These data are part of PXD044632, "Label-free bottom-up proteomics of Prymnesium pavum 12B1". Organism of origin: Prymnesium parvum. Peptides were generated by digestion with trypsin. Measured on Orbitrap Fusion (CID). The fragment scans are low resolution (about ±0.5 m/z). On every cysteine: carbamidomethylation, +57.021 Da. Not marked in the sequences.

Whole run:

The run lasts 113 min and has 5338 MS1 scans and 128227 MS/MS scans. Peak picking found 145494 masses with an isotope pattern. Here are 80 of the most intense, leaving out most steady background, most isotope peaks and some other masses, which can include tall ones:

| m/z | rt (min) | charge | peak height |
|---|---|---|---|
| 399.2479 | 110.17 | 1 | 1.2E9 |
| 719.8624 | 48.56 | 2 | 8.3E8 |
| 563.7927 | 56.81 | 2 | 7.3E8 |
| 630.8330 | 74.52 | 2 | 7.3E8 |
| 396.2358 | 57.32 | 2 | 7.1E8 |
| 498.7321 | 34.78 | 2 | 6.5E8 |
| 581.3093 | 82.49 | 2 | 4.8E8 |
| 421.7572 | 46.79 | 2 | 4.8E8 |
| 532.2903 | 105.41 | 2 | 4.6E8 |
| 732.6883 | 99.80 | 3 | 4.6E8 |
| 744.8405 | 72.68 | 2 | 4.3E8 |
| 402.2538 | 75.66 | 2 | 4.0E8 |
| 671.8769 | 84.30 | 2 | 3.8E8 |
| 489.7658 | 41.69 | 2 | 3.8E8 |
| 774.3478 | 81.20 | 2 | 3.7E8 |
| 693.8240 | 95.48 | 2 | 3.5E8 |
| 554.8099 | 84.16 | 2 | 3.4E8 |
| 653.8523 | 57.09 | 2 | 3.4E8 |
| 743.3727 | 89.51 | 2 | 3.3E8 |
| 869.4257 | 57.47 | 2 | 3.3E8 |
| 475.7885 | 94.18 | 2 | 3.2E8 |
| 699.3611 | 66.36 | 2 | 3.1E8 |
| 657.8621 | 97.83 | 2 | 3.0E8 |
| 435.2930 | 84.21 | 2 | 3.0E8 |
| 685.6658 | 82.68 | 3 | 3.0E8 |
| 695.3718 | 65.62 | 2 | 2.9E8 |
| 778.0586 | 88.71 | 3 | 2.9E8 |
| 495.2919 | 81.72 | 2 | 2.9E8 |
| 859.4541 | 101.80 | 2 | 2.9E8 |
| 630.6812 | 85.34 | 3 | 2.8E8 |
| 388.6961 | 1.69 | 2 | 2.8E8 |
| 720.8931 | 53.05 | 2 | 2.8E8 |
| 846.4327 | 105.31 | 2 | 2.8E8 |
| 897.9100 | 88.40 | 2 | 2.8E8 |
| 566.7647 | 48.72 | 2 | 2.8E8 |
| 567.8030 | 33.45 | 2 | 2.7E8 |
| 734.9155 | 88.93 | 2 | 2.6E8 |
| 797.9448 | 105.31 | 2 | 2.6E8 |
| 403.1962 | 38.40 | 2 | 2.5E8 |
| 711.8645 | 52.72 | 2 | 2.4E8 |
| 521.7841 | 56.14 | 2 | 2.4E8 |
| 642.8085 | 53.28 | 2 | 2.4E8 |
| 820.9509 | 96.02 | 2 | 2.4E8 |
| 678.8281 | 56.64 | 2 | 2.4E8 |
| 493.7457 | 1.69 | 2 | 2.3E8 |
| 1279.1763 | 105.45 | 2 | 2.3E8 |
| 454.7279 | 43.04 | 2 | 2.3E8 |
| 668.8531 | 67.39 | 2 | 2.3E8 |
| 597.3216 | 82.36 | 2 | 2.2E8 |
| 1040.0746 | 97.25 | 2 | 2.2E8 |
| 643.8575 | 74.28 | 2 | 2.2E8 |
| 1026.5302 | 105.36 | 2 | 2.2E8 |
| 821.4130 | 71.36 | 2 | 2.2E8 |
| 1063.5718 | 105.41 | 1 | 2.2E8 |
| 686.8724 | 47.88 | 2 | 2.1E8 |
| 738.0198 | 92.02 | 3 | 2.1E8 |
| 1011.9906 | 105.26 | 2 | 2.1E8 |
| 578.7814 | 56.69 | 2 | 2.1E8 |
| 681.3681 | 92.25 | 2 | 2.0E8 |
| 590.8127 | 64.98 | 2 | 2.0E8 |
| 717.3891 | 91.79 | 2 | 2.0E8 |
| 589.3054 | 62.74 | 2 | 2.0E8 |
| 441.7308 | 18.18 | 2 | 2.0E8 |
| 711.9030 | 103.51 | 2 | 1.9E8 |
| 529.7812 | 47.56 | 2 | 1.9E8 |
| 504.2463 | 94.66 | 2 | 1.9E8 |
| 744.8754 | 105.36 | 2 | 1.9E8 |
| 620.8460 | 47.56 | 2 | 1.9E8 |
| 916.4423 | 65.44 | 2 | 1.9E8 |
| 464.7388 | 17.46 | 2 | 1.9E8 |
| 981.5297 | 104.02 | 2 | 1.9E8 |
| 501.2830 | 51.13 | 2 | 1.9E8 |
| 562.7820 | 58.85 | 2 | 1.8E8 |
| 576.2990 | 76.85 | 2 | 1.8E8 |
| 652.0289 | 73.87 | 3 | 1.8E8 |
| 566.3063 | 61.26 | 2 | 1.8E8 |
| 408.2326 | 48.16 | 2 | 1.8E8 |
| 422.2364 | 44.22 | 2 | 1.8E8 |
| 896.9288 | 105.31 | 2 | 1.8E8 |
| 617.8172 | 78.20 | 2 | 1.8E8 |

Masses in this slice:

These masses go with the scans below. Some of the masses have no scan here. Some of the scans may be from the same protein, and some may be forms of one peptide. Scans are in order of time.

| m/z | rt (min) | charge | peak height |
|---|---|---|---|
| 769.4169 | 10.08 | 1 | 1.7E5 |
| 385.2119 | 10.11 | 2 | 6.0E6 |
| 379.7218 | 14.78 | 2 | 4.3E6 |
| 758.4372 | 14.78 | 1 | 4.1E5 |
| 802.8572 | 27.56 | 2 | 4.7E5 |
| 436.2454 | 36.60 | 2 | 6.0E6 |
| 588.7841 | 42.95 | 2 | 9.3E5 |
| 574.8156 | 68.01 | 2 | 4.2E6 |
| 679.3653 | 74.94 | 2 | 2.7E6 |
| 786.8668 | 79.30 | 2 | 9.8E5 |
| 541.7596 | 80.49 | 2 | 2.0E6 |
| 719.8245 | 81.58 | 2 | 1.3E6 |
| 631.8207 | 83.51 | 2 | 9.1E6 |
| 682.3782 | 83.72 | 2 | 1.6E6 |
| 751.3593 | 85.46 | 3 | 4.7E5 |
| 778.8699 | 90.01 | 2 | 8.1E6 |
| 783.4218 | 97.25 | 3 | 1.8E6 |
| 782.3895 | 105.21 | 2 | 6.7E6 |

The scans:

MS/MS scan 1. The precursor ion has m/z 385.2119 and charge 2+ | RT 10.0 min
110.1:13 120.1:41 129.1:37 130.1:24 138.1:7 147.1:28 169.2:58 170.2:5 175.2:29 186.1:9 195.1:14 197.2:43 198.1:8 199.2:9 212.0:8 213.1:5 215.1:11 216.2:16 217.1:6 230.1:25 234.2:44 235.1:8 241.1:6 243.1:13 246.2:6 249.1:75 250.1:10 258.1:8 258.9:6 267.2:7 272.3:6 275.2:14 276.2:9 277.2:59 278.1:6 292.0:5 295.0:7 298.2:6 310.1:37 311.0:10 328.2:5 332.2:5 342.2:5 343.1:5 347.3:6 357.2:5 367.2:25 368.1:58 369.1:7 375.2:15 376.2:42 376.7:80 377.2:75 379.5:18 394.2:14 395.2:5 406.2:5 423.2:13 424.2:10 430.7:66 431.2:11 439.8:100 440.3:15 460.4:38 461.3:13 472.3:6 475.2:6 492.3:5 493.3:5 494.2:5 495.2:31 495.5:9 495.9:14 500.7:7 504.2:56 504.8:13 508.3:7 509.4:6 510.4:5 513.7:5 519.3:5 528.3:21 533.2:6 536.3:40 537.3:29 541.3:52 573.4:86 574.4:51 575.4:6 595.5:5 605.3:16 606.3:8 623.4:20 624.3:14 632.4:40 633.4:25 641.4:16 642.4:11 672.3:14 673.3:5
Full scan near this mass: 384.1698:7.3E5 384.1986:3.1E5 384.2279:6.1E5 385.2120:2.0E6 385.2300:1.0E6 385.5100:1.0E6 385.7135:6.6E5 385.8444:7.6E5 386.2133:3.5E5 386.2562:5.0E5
Identified fragments: y1 +K 147.1, y2 +S 234.2, y3 +L 347.3, y4 +I 460.4, y6 +GD 632.4, b2 +HG 195.1, b3 +D 310.1, b4 +I 423.2, b5 +L 536.3, b6 +S 623.4, y1-H2O 129.1, y2-H2O 216.2, b3-H2O 292.0, b6-H2O 605.3, a5 508.3, p-H2O++ 376.2, y4 13C 461.3, b6-H2O 13C 606.3
Shortlist: {"HGDILSK": 0.99}

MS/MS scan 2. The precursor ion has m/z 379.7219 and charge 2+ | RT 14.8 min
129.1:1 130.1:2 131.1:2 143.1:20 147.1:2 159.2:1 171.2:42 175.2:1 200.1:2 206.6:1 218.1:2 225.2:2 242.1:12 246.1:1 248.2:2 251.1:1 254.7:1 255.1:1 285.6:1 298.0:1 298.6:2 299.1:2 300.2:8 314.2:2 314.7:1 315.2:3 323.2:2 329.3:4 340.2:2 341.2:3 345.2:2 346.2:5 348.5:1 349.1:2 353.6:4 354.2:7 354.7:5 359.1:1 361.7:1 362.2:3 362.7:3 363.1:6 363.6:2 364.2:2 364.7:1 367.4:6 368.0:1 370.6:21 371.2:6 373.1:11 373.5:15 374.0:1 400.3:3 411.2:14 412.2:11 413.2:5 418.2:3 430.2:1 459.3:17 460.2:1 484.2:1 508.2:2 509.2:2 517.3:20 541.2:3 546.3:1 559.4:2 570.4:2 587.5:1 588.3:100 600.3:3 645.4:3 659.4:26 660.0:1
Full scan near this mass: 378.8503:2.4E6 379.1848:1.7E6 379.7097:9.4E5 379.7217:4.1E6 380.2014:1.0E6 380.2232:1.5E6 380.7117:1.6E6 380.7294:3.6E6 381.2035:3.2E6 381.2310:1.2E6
Identified fragments: y1 +K 147.1, y3 +QA 346.2, y4 +L 459.3, y5 +E 588.3, y6 +A 659.4, b2 +VA 171.2, b3 +E 300.2, b4 +L 413.2, b5 +Q 541.2, y3-NH3 329.3, a2 143.1, p-H2O++ 370.6, y4 13C 460.2
Shortlist: {"VAELQAK": 0.99}

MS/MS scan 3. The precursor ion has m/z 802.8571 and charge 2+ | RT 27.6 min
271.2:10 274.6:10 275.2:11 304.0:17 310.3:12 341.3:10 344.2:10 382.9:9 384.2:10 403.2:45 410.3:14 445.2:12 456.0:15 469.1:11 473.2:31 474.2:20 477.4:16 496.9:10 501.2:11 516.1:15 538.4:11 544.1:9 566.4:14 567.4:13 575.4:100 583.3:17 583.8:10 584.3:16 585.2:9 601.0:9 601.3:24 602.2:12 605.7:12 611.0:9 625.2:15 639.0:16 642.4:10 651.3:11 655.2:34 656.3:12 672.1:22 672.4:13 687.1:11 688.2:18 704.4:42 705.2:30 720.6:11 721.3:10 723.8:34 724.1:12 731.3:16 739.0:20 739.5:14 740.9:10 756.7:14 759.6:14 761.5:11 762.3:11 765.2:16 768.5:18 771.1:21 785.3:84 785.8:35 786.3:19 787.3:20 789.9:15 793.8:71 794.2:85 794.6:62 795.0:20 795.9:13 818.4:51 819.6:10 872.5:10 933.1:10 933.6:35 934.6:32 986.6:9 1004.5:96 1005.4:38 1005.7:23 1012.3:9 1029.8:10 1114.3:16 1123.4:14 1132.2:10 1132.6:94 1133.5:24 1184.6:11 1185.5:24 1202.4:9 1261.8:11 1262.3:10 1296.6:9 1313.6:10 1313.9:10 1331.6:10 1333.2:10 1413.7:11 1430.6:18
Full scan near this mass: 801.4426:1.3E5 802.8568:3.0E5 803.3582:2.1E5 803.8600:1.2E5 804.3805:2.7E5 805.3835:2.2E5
Identified fragments: y3 +EVR 403.2, y5 +TA 575.4, y6 +E 704.4, y7 +N 818.4, y8 +D 933.6, y9 +A 1004.5, y10 +Q 1132.6, y13++ +ANE 723.8, b4 344.2, b5 +E 473.2, b6 +Q 601.3, b8 +AD 787.3, b12 1202.4, b13 +E 1331.6, b14 +V 1430.6, b6-H2O 583.3, b12-H2O 1184.6, b12-NH3 1185.5, b13-H2O 1313.6, a5 445.2, p-H2O++ 794.2, b6 13C 602.2, y7 13C 819.6, y9 13C 1005.4, y10 13C 1133.5
Shortlist: {"ASANEQADNETAEVR": 0.99}

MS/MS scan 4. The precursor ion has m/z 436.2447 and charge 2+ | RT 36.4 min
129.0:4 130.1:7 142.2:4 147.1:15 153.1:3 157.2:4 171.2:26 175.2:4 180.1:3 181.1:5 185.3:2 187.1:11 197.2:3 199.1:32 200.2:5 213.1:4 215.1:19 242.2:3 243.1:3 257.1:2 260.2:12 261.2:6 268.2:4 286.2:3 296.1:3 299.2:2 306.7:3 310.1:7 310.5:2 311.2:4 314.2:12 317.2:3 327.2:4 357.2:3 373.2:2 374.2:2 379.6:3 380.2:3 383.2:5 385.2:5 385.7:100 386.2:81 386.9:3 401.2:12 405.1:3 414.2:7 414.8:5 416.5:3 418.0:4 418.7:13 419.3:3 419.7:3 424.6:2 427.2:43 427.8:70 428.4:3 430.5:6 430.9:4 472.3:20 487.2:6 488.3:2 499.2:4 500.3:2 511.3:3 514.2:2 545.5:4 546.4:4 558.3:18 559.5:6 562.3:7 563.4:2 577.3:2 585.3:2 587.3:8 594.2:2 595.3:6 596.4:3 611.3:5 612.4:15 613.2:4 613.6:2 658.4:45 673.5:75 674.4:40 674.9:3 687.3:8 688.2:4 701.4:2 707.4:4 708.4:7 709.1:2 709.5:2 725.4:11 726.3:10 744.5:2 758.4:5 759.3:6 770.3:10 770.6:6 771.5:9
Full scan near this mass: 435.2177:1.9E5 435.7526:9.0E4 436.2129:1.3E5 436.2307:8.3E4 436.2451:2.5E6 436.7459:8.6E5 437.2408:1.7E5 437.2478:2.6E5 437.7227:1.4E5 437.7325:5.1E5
Identified fragments: y1 +K 147.1, y2 +I 260.2, y3 +I 373.2, y5 +AN 558.3, y6 +D 673.5, y7 +P 770.3, y7++ 385.7, b2 +TP 199.1, b3 +D 314.2, b4 +A 385.2, b5 +N 499.2, b6 +I 612.4, b7 +I 725.4, b2-H2O 181.1, b3-H2O 296.1, b6-NH3 595.3, b7-H2O 707.4, b7-NH3 708.4, a2 171.2, a3 286.2, p-H2O++ 427.2, y5 13C 559.5, b6-NH3 13C 596.4, b6 13C 613.2, y6 13C 674.4
Shortlist: {"TPDANIIK": 0.99}

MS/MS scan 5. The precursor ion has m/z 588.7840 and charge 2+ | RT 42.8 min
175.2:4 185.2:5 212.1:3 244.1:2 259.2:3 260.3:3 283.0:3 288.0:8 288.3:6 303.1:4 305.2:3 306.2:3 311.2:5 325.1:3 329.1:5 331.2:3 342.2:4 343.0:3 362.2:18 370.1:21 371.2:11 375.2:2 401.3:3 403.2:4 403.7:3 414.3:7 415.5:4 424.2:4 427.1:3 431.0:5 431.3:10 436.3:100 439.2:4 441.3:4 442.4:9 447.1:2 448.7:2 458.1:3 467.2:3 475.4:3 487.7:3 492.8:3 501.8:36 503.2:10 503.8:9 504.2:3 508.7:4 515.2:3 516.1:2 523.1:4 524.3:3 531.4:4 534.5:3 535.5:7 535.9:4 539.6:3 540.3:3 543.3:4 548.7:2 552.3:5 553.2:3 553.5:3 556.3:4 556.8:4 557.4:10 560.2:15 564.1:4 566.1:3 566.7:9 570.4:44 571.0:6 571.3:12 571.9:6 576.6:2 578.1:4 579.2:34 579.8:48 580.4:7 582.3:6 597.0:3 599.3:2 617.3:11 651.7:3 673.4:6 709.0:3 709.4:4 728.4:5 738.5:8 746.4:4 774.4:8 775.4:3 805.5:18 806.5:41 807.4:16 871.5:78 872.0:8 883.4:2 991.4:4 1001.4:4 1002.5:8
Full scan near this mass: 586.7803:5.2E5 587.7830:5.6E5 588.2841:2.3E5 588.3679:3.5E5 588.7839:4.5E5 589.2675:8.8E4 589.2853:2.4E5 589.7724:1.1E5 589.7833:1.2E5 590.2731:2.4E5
Identified fragments: y2 +QR 303.1, y3 +Q 431.3, y4 +E 560.2, y5 +L 673.4, y6 +T 774.4, y7 +P 871.5, y7++ 436.3, y8++ +M 501.8, b4 403.2, b6 +TL 617.3, b7 +E 746.4, y4-NH3 543.3, b3-H2O 288.0, b6-H2O 599.3, b7-H2O 728.4, a4 375.2, y8 or b9 1002.5, p-H2O++ 579.8, y6 13C 775.4
Shortlist: {"SSMPTLEQQR": 0.99}

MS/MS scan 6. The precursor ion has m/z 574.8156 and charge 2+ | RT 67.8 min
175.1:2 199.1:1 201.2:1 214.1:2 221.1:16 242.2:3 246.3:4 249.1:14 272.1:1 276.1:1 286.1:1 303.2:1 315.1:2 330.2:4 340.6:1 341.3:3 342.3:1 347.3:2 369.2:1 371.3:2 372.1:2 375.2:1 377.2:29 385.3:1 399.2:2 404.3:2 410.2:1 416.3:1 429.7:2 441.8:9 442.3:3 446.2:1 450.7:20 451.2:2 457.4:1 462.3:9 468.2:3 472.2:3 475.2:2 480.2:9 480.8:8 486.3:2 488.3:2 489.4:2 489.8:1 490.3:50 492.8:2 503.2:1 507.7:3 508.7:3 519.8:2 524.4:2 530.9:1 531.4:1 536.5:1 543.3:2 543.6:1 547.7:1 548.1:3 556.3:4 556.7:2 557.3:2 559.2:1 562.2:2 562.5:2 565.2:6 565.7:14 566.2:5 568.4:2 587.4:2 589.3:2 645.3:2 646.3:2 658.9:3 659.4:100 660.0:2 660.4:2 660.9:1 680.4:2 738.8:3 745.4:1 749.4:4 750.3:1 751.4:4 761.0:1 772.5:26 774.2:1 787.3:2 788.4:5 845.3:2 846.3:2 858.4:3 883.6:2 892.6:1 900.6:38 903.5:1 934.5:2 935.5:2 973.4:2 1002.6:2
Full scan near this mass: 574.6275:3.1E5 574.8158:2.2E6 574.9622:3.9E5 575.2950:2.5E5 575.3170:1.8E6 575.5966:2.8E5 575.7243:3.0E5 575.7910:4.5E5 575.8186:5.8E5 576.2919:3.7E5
Identified fragments: y2 +VK 246.3, y7 659.4, y8 +I 772.5, y9 +Q 900.6, y9++ 450.7, b2 +TF 249.1, b3 +Q 377.2, b4 +I 490.3, b5 +P 587.4, b10 1002.6, y9-H2O++ 441.8, a2 221.1, a4 462.3, p-H2O++ 565.7
Shortlist: {"TFQIPSAGTVK": 0.99}

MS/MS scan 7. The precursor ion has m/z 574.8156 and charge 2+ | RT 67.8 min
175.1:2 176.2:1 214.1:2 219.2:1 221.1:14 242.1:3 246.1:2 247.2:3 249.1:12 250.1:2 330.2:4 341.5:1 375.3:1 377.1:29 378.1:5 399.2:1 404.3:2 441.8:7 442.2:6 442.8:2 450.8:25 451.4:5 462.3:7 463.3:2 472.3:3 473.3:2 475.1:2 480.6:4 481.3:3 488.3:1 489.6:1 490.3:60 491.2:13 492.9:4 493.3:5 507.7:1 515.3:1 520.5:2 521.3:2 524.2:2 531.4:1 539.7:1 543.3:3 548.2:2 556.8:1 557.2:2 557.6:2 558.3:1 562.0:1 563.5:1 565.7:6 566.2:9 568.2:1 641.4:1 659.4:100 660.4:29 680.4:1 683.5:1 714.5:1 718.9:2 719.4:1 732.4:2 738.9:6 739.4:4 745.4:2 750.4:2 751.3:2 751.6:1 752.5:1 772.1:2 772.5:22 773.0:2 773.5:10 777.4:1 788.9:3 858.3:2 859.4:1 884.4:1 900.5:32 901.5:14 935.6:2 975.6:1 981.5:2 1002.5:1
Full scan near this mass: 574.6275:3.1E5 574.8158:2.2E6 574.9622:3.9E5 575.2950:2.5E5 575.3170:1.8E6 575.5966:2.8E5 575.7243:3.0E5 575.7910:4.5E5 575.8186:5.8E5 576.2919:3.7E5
Same precursor as scan 6 and at about the same time. Shared peaks include that scan's b2, b3, b4, y7, y8, y9 and y9++.
Identified fragments: y7 659.4, y8 +I 772.5, y9 +Q 900.5, y9++ 450.8, b2 +TF 249.1, b3 +Q 377.1, b4 +I 490.3, y9-H2O++ 441.8, b4-H2O 472.3, a2 221.1, a4 462.3, p-H2O++ 565.7, b3 13C 378.1, b4 13C 491.2, y7 13C 660.4, y9 13C 901.5
Shortlist: {"TFQIPSAGTVK": 0.99}

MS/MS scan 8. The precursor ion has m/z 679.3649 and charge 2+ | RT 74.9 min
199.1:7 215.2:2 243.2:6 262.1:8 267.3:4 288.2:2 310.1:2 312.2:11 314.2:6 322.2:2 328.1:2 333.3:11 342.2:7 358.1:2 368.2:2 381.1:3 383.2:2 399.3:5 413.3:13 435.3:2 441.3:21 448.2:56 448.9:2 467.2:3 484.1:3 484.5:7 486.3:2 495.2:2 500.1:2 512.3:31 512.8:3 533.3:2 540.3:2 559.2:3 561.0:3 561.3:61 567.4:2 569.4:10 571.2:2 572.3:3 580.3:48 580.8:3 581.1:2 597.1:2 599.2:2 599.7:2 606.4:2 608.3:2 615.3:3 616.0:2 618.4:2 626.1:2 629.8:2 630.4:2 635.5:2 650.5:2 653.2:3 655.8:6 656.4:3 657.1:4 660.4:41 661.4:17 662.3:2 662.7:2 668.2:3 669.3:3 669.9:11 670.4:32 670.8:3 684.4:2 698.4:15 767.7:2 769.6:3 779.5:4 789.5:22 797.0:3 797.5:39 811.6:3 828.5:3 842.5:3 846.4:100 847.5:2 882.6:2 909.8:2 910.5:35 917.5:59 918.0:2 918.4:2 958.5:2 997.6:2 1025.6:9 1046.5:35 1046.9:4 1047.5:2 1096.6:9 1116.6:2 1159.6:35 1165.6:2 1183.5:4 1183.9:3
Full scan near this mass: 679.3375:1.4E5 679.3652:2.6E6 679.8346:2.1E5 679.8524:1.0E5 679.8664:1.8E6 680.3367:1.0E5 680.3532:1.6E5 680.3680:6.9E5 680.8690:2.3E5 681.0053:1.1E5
Identified fragments: y2 +SR 262.1, y3 +A 333.3, y4 +D 448.2, y5 +I 561.3, y6 +V 660.4, y7 +E 789.5, y8 +G 846.4, y9 +A 917.5, y10 +E 1046.5, y11 +L 1159.6, y11++ 580.3, b2 +VV 199.1, b3 +L 312.2, b4 +E 441.3, b5 +A 512.3, b6 +G 569.4, b7 +E 698.4, b8 +V 797.5, b9 +I 910.5, b10 +D 1025.6, b11 +A 1096.6, y8-H2O 828.5, b8-H2O 779.5, b12-H2O 1165.6, a4 413.3, a9 882.6, a10 997.6, p-H2O++ 670.4, y6 13C 661.4, y8 13C 847.5
Shortlist: {"VVLEAGEVIDASR": 0.99}

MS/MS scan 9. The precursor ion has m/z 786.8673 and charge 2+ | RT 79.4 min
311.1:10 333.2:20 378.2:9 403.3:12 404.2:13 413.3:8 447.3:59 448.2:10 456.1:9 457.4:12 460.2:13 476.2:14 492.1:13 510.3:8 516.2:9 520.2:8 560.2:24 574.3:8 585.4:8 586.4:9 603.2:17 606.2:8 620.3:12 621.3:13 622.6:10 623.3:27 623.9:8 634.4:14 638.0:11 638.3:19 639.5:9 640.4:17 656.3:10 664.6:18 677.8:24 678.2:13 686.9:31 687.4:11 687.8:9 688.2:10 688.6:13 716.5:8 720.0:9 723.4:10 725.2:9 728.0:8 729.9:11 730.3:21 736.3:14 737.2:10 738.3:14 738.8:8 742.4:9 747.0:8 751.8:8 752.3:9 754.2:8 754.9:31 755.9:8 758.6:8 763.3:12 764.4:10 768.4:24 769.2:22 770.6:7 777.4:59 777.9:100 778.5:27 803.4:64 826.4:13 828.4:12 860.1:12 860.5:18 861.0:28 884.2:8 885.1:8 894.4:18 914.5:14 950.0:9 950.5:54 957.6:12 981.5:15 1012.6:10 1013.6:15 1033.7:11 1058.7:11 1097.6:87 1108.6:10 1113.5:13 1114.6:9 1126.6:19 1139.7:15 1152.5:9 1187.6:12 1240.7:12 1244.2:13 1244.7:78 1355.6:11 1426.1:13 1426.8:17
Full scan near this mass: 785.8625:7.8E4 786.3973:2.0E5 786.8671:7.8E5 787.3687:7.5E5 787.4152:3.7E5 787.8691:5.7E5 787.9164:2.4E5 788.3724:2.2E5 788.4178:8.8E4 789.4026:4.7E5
Identified fragments: y3 +DAK 333.2, y4 +N 447.3, y5 +I 560.2, y6 +Q 688.6, y7 +D 803.4, y8 +M[+15.9949] 950.5, y9 +F 1097.6, y10 +F 1244.7, y11++ +Q 686.9, b4 476.2, b5 +F 623.3, b6 +M[+15.9949] 770.6, b8 +DQ 1013.6, b9 +I 1126.6, b10 +N 1240.7, b11 +D 1355.6, b12 +A 1426.8, b6-H2O 752.3, b9-H2O 1108.6, p-H2O++ 777.9, y4 13C 448.2
Shortlist: {"LSQFFM[+15.9949]DQINDAK": 0.99}

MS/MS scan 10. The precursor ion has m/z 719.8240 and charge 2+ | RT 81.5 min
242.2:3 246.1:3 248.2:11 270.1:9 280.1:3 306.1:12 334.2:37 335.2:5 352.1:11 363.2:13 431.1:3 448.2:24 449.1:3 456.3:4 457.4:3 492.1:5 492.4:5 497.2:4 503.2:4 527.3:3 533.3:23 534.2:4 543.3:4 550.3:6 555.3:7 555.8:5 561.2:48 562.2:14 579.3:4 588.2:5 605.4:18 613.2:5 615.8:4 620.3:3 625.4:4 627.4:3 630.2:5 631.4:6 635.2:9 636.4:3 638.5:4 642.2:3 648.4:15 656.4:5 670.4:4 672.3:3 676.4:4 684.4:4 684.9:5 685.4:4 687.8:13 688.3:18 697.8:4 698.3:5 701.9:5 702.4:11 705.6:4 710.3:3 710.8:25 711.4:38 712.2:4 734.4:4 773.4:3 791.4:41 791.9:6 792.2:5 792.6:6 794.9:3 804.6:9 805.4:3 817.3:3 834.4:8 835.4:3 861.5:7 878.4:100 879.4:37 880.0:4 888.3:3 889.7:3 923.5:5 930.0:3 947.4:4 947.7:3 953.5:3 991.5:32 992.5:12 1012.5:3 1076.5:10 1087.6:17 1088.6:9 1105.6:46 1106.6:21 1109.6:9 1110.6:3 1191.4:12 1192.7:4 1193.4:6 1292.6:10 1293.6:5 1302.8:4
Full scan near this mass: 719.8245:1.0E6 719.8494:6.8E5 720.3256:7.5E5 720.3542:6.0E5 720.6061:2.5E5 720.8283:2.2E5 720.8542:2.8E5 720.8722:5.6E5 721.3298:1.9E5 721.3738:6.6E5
Identified fragments: y2 +TK 248.2, y3 +D 363.2, y4 +E 492.4, y5 +L 605.4, y6 +E 734.4, y7 +G 791.4, y8 +S 878.4, y9 +I 991.5, y10 +N 1105.6, b2 +M[+15.9949]W 334.2, b3 +N 448.2, b4 +I 561.2, b5 +S 648.4, b7 +GE 834.4, b8 +L 947.4, b9 +E 1076.5, b10 +D 1191.4, b11 +T 1292.6, y7-H2O 773.4, y10-H2O 1087.6, b3-NH3 431.1, b4-H2O 543.3, b5-NH3 631.4, b6-NH3 688.3, b7-NH3 817.3, a2 306.1, a4 533.3, a5 620.3, p-H2O++ 710.8, b3 13C 449.1, b4 13C 562.2, b7 13C 835.4, y8 13C 879.4, y9 13C 992.5, y10-H2O 13C 1088.6, y10 13C 1106.6, b11 13C 1293.6
Shortlist: {"M[+15.9949]WNISGELEDTK": 0.99}

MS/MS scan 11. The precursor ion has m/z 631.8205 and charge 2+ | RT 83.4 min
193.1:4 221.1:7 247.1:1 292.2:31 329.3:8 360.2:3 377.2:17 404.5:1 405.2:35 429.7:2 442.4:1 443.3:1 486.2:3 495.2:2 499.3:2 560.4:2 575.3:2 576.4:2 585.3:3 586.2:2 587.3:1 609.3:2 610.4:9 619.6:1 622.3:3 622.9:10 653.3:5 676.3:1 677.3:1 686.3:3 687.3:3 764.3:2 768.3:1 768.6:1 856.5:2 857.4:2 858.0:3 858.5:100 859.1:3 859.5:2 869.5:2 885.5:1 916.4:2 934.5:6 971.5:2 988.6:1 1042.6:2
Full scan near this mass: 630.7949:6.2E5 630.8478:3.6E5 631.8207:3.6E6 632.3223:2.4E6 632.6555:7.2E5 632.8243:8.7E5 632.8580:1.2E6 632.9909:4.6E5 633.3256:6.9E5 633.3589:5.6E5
Identified fragments: y5 499.3, y8 +PDF 858.5, y8++ 429.7, y9 +I 971.5, y9++ 486.2, b2 +GY 221.1, b3 +A 292.2, b4 +I 405.2, b7 +PDF 764.3, a2 193.1, a4 377.2, p-H2O++ 622.9
Shortlist: {"GYAIPDFPASPK": 0.90}

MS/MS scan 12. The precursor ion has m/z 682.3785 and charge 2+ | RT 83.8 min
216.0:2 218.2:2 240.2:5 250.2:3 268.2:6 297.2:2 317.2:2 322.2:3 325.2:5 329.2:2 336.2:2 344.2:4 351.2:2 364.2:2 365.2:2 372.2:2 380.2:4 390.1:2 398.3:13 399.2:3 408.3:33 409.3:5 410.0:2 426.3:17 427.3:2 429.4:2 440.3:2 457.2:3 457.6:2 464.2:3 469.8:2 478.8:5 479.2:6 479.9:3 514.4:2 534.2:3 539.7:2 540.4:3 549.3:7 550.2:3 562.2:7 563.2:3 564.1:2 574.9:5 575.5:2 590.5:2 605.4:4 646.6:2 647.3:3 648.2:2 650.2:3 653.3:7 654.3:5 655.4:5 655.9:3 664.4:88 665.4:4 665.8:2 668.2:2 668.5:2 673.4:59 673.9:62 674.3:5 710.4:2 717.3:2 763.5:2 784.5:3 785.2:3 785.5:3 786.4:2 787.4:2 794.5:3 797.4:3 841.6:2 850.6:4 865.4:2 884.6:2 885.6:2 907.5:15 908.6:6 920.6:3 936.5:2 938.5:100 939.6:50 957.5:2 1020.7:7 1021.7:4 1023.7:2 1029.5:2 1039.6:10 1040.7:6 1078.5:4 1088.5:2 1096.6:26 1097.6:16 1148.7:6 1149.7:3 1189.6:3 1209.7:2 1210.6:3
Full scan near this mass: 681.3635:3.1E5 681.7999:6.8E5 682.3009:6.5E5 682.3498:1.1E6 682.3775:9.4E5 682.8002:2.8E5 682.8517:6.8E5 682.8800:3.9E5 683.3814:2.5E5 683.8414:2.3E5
Identified fragments: y4 464.2, y6 +SL 664.4, y7 +V 763.5, y8 +S 850.6, y9 +G 907.5, y10 +L 1020.7, y11 +Q 1148.7, b3 +SQQ 344.2, b4 +L 457.2, p-H2O++ 673.9, y6 13C 665.4, y9 13C 908.6, y10 13C 1021.7, y11 13C 1149.7
Shortlist: {"SQQLGSVSLFVAK": 0.99}

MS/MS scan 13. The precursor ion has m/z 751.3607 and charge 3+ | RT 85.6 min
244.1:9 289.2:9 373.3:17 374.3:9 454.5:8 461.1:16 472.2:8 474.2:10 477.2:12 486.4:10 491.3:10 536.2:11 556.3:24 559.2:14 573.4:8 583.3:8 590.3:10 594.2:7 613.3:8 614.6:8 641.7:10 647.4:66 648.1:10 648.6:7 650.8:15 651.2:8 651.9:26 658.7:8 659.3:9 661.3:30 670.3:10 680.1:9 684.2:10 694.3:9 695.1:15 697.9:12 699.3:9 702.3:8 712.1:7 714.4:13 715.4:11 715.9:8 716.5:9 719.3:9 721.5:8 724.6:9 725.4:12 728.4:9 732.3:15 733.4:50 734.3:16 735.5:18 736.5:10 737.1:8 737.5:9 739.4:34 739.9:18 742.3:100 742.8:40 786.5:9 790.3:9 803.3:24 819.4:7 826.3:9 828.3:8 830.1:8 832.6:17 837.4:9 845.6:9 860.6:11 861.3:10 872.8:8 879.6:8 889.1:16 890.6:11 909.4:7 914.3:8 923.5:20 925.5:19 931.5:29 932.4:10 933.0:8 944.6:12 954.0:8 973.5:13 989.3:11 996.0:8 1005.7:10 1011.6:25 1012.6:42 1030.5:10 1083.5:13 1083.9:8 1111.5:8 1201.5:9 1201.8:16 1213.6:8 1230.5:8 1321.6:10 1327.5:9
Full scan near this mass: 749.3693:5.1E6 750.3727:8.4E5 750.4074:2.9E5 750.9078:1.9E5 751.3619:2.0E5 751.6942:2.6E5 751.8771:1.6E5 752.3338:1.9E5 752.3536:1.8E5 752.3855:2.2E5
Identified fragments: y4 477.2, y5 +L 590.3, y6 +G 647.4, y8 +NV 860.6, y9 +A 931.5, y10 +V 1030.5, y12 +GN 1201.8, y14++ +TM[+15.9949] 725.4, y19++ 1005.7, b7 732.3, b13 1321.6, b13++ 661.3, b19++ 954.0, y7-H2O 728.4, y10-H2O 1012.6, b7-H2O 714.4, b18-H2O++ 879.6, b8 or b16++ 803.3, y9 13C 932.4
Shortlist: {"ANGQFDVATM[+15.9949]GNVANVGLMAQK": 0.99}

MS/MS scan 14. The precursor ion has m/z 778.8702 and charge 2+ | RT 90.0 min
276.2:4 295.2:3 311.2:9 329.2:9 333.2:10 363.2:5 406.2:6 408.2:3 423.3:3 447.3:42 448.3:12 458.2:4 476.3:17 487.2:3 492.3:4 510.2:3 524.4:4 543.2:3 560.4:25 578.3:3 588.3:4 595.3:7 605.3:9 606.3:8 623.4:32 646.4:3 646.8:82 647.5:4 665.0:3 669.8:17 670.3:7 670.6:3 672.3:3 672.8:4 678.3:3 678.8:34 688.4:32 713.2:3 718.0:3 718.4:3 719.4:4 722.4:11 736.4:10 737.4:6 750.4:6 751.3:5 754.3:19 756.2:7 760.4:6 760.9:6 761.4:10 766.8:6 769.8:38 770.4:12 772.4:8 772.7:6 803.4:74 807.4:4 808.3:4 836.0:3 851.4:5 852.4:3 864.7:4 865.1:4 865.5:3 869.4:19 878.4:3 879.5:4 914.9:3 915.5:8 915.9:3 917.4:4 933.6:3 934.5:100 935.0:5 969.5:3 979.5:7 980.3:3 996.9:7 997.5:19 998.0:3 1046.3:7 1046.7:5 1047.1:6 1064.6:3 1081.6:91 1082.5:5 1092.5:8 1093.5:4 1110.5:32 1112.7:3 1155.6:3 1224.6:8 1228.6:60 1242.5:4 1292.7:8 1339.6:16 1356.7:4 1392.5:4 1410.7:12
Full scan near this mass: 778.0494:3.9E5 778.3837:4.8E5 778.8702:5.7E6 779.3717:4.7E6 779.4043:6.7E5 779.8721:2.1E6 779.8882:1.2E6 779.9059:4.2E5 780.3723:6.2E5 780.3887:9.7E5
Compared with scan 9, the neutral mass is about 15.99 Da lighter. Recurring here: that scan's b4, b5, y3, y4, y5, y6 and y7. Shifted by that mass: scan 9's b6 to 754.3, b8 to 997.5, b9 to 1110.5, b10 to 1224.6, b11 to 1339.6.
Identified fragments: y3 +DAK 333.2, y4 +N 447.3, y5 +I 560.4, y6 +Q 688.4, y7 +D 803.4, y8 +M 934.5, y9 +F 1081.6, y10 +F 1228.6, y11 +Q 1356.7, y11++ 678.8, y12++ +S 722.4, b3 +LSQ 329.2, b4 +F 476.3, b5 +F 623.4, b6 +M 754.3, b7 +D 869.4, b8 +Q 997.5, b9 +I 1110.5, b10 +N 1224.6, b11 +D 1339.6, b12 +A 1410.7, y8-NH3 917.4, y9-NH3 1064.6, b3-H2O 311.2, b4-H2O 458.2, b5-H2O 605.3, b6-H2O 736.4, b7-H2O 851.4, b8-H2O 979.5, b9-H2O 1092.5, a5 595.3, a8 969.5, p-H2O++ 769.8, b8-H2O 13C 980.3, y9 13C 1082.5
Shortlist: {"LSQFFMDQINDAK": 0.99}

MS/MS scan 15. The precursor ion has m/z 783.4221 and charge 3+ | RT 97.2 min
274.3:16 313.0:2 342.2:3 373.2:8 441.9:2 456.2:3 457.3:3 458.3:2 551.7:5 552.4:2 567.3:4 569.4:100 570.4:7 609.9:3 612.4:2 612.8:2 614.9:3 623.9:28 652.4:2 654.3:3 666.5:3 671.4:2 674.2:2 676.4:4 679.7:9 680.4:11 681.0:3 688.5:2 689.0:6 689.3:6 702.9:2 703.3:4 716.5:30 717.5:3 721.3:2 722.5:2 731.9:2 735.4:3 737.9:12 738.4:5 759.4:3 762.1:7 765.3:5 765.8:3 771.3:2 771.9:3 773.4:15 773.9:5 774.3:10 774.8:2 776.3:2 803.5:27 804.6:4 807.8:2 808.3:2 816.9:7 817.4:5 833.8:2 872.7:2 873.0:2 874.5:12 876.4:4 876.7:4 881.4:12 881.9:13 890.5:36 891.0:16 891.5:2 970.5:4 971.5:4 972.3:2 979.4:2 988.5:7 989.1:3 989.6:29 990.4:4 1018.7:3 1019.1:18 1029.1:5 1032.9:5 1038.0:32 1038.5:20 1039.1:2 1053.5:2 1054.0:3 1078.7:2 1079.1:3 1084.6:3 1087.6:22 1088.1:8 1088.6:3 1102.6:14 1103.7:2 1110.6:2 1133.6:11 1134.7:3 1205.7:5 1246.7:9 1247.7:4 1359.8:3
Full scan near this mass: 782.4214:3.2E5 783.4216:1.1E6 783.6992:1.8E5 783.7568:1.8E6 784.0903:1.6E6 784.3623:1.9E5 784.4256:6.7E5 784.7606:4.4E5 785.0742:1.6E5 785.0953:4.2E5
Identified fragments: y2 +VR 274.3, y3 +V 373.2, y5 +PV 569.4, y6 +M[+15.9949] 716.5, y7 +S 803.5, y8 +A 874.5, y9 +D 989.6, y10 +I 1102.6, b7 735.4, b11 1133.6, b12 +I 1246.7, b12++ 623.9, b13 +I 1359.8, b13++ 680.4, b14++ +D 737.9, b15++ +A 773.4, b16++ +S 816.9, b17++ +M[+15.9949] 890.5, b20++ +PVV 1038.0, b21++ +V 1087.6, y10-H2O 1084.6, b17-H2O++ or b17-NH3++ 881.9, y5 13C 570.4, y7 13C 804.6, y9 13C 990.4, y10 13C 1103.7, b11 13C 1134.7, b12 13C 1247.7
Shortlist: {"GITNLHVPSDVIIDASM[+15.9949]PVVVR": 0.99}

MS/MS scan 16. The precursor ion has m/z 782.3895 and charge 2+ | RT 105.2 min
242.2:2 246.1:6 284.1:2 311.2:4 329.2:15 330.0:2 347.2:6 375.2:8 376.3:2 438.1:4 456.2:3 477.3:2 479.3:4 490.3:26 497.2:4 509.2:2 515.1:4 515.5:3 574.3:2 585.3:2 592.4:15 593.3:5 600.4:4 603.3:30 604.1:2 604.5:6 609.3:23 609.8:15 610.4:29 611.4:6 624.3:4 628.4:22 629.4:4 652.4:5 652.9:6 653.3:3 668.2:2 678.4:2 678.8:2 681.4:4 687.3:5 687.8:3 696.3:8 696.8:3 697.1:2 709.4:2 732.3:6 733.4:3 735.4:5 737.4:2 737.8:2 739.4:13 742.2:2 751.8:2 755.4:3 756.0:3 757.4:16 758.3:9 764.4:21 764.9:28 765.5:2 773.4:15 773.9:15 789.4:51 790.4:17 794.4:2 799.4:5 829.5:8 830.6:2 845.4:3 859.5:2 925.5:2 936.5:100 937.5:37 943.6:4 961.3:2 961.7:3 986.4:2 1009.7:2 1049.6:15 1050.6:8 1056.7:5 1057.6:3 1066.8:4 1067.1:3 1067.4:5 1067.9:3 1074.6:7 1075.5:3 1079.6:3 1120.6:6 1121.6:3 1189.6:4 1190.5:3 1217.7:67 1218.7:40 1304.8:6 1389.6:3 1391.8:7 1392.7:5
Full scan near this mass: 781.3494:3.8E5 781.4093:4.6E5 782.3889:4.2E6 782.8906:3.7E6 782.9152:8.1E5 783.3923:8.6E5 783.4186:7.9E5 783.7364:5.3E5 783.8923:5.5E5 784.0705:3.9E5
Identified fragments: y2 +AR 246.1, y3 +E 375.2, y4 +D 490.3, y5 +L 603.3, y6 +W 789.4, y7 +F 936.5, y8 +I 1049.6, y9 +A 1120.6, y10 +P 1217.7, y10++ 609.3, y11 +S 1304.8, y12 +S 1391.8, b4 347.2, b6 +PA 515.5, b7 +I 628.4, b9 +FW 961.7, b10 +L 1074.6, b11 +D 1189.6, b3-H2O 242.2, b4-H2O 329.2, b7-H2O 610.4, b8-H2O 757.4, b9-H2O 943.6, b10-H2O 1056.7, p-H2O++ 773.4, y3 13C 376.3, b7-H2O 13C 611.4, b7 13C 629.4, b8-H2O 13C 758.3, y6 13C 790.4, y7 13C 937.5, y8 13C 1050.6, b10-H2O 13C 1057.6, b10 13C 1075.5, y9 13C 1121.6, b11 13C 1190.5, y10 13C 1218.7, y12 13C 1392.7
Shortlist: {"ATSSPAIFWLDEAR": 0.99}

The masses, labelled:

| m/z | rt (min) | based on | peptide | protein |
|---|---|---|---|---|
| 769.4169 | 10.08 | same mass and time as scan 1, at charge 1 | HGDILSK | Isocitrate dehydrogenase (NADP(+)) (A0AB34IZW7) |
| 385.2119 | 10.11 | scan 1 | HGDILSK | Isocitrate dehydrogenase (NADP(+)) (A0AB34IZW7) |
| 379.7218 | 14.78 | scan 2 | VAELQAK | Isocitrate dehydrogenase (NADP(+)) (A0AB34IZW7) |
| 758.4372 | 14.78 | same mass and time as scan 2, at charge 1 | VAELQAK | Isocitrate dehydrogenase (NADP(+)) (A0AB34IZW7) |
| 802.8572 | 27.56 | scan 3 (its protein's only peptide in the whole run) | ASANEQADNETAEVR | Uncharacterized protein (A0AB34JJD1) (rests on one peptide) |
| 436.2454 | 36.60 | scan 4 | TPDANIIK | Isocitrate dehydrogenase (NADP(+)) (A0AB34IZW7) |
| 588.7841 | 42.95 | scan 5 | SSMPTLEQQR | UspA domain-containing protein (A0AB34IYE3) |
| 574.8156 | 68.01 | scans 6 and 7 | TFQIPSAGTVK | Isocitrate dehydrogenase (NADP(+)) (A0AB34IZW7) |
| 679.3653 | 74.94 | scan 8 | VVLEAGEVIDASR | Isocitrate dehydrogenase (NADP(+)) (A0AB34IZW7) |
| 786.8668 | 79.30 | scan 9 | LSQFFM[+15.9949]DQINDAK | Isocitrate dehydrogenase (NADP(+)) (A0AB34IZW7) |
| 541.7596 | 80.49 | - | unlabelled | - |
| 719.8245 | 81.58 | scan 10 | M[+15.9949]WNISGELEDTK | Isocitrate dehydrogenase (NADP(+)) (A0AB34IZW7) |
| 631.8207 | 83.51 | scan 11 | GYAIPDFPASPK | Isocitrate dehydrogenase (NADP(+)) (A0AB34IZW7) |
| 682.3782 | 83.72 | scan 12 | SQQLGSVSLFVAK | UspA domain-containing protein (A0AB34IYE3) |
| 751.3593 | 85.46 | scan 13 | ANGQFDVATM[+15.9949]GNVANVGLMAQK | Isocitrate dehydrogenase (NADP(+)) (A0AB34IZW7) |
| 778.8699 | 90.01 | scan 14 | LSQFFMDQINDAK | Isocitrate dehydrogenase (NADP(+)) (A0AB34IZW7) |
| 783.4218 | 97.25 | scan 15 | GITNLHVPSDVIIDASM[+15.9949]PVVVR | Isocitrate dehydrogenase (NADP(+)) (A0AB34IZW7) |
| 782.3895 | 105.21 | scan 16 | ATSSPAIFWLDEAR | Isocitrate dehydrogenase (NADP(+)) (A0AB34IZW7) |

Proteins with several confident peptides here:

- Scans 1, 2, 4, 6, 7, 8, 9, 10, 11, 13, 14, 15 and 16: 11 peptides of Isocitrate dehydrogenase (NADP(+)) (AB1Y20_004663, A0AB34IZW7). These scans cover residues 89-96, 111-129, 227-239, 245-257, 295-301, 350-371, 376-387, 408-429, 439-449 and 493-506 of its 746 residues.
- Scans 5 and 12: 2 peptides of UspA domain-containing protein (AB1Y20_006659, A0AB34IYE3). These scans cover residues 6-15 and 343-355 of its 368 residues.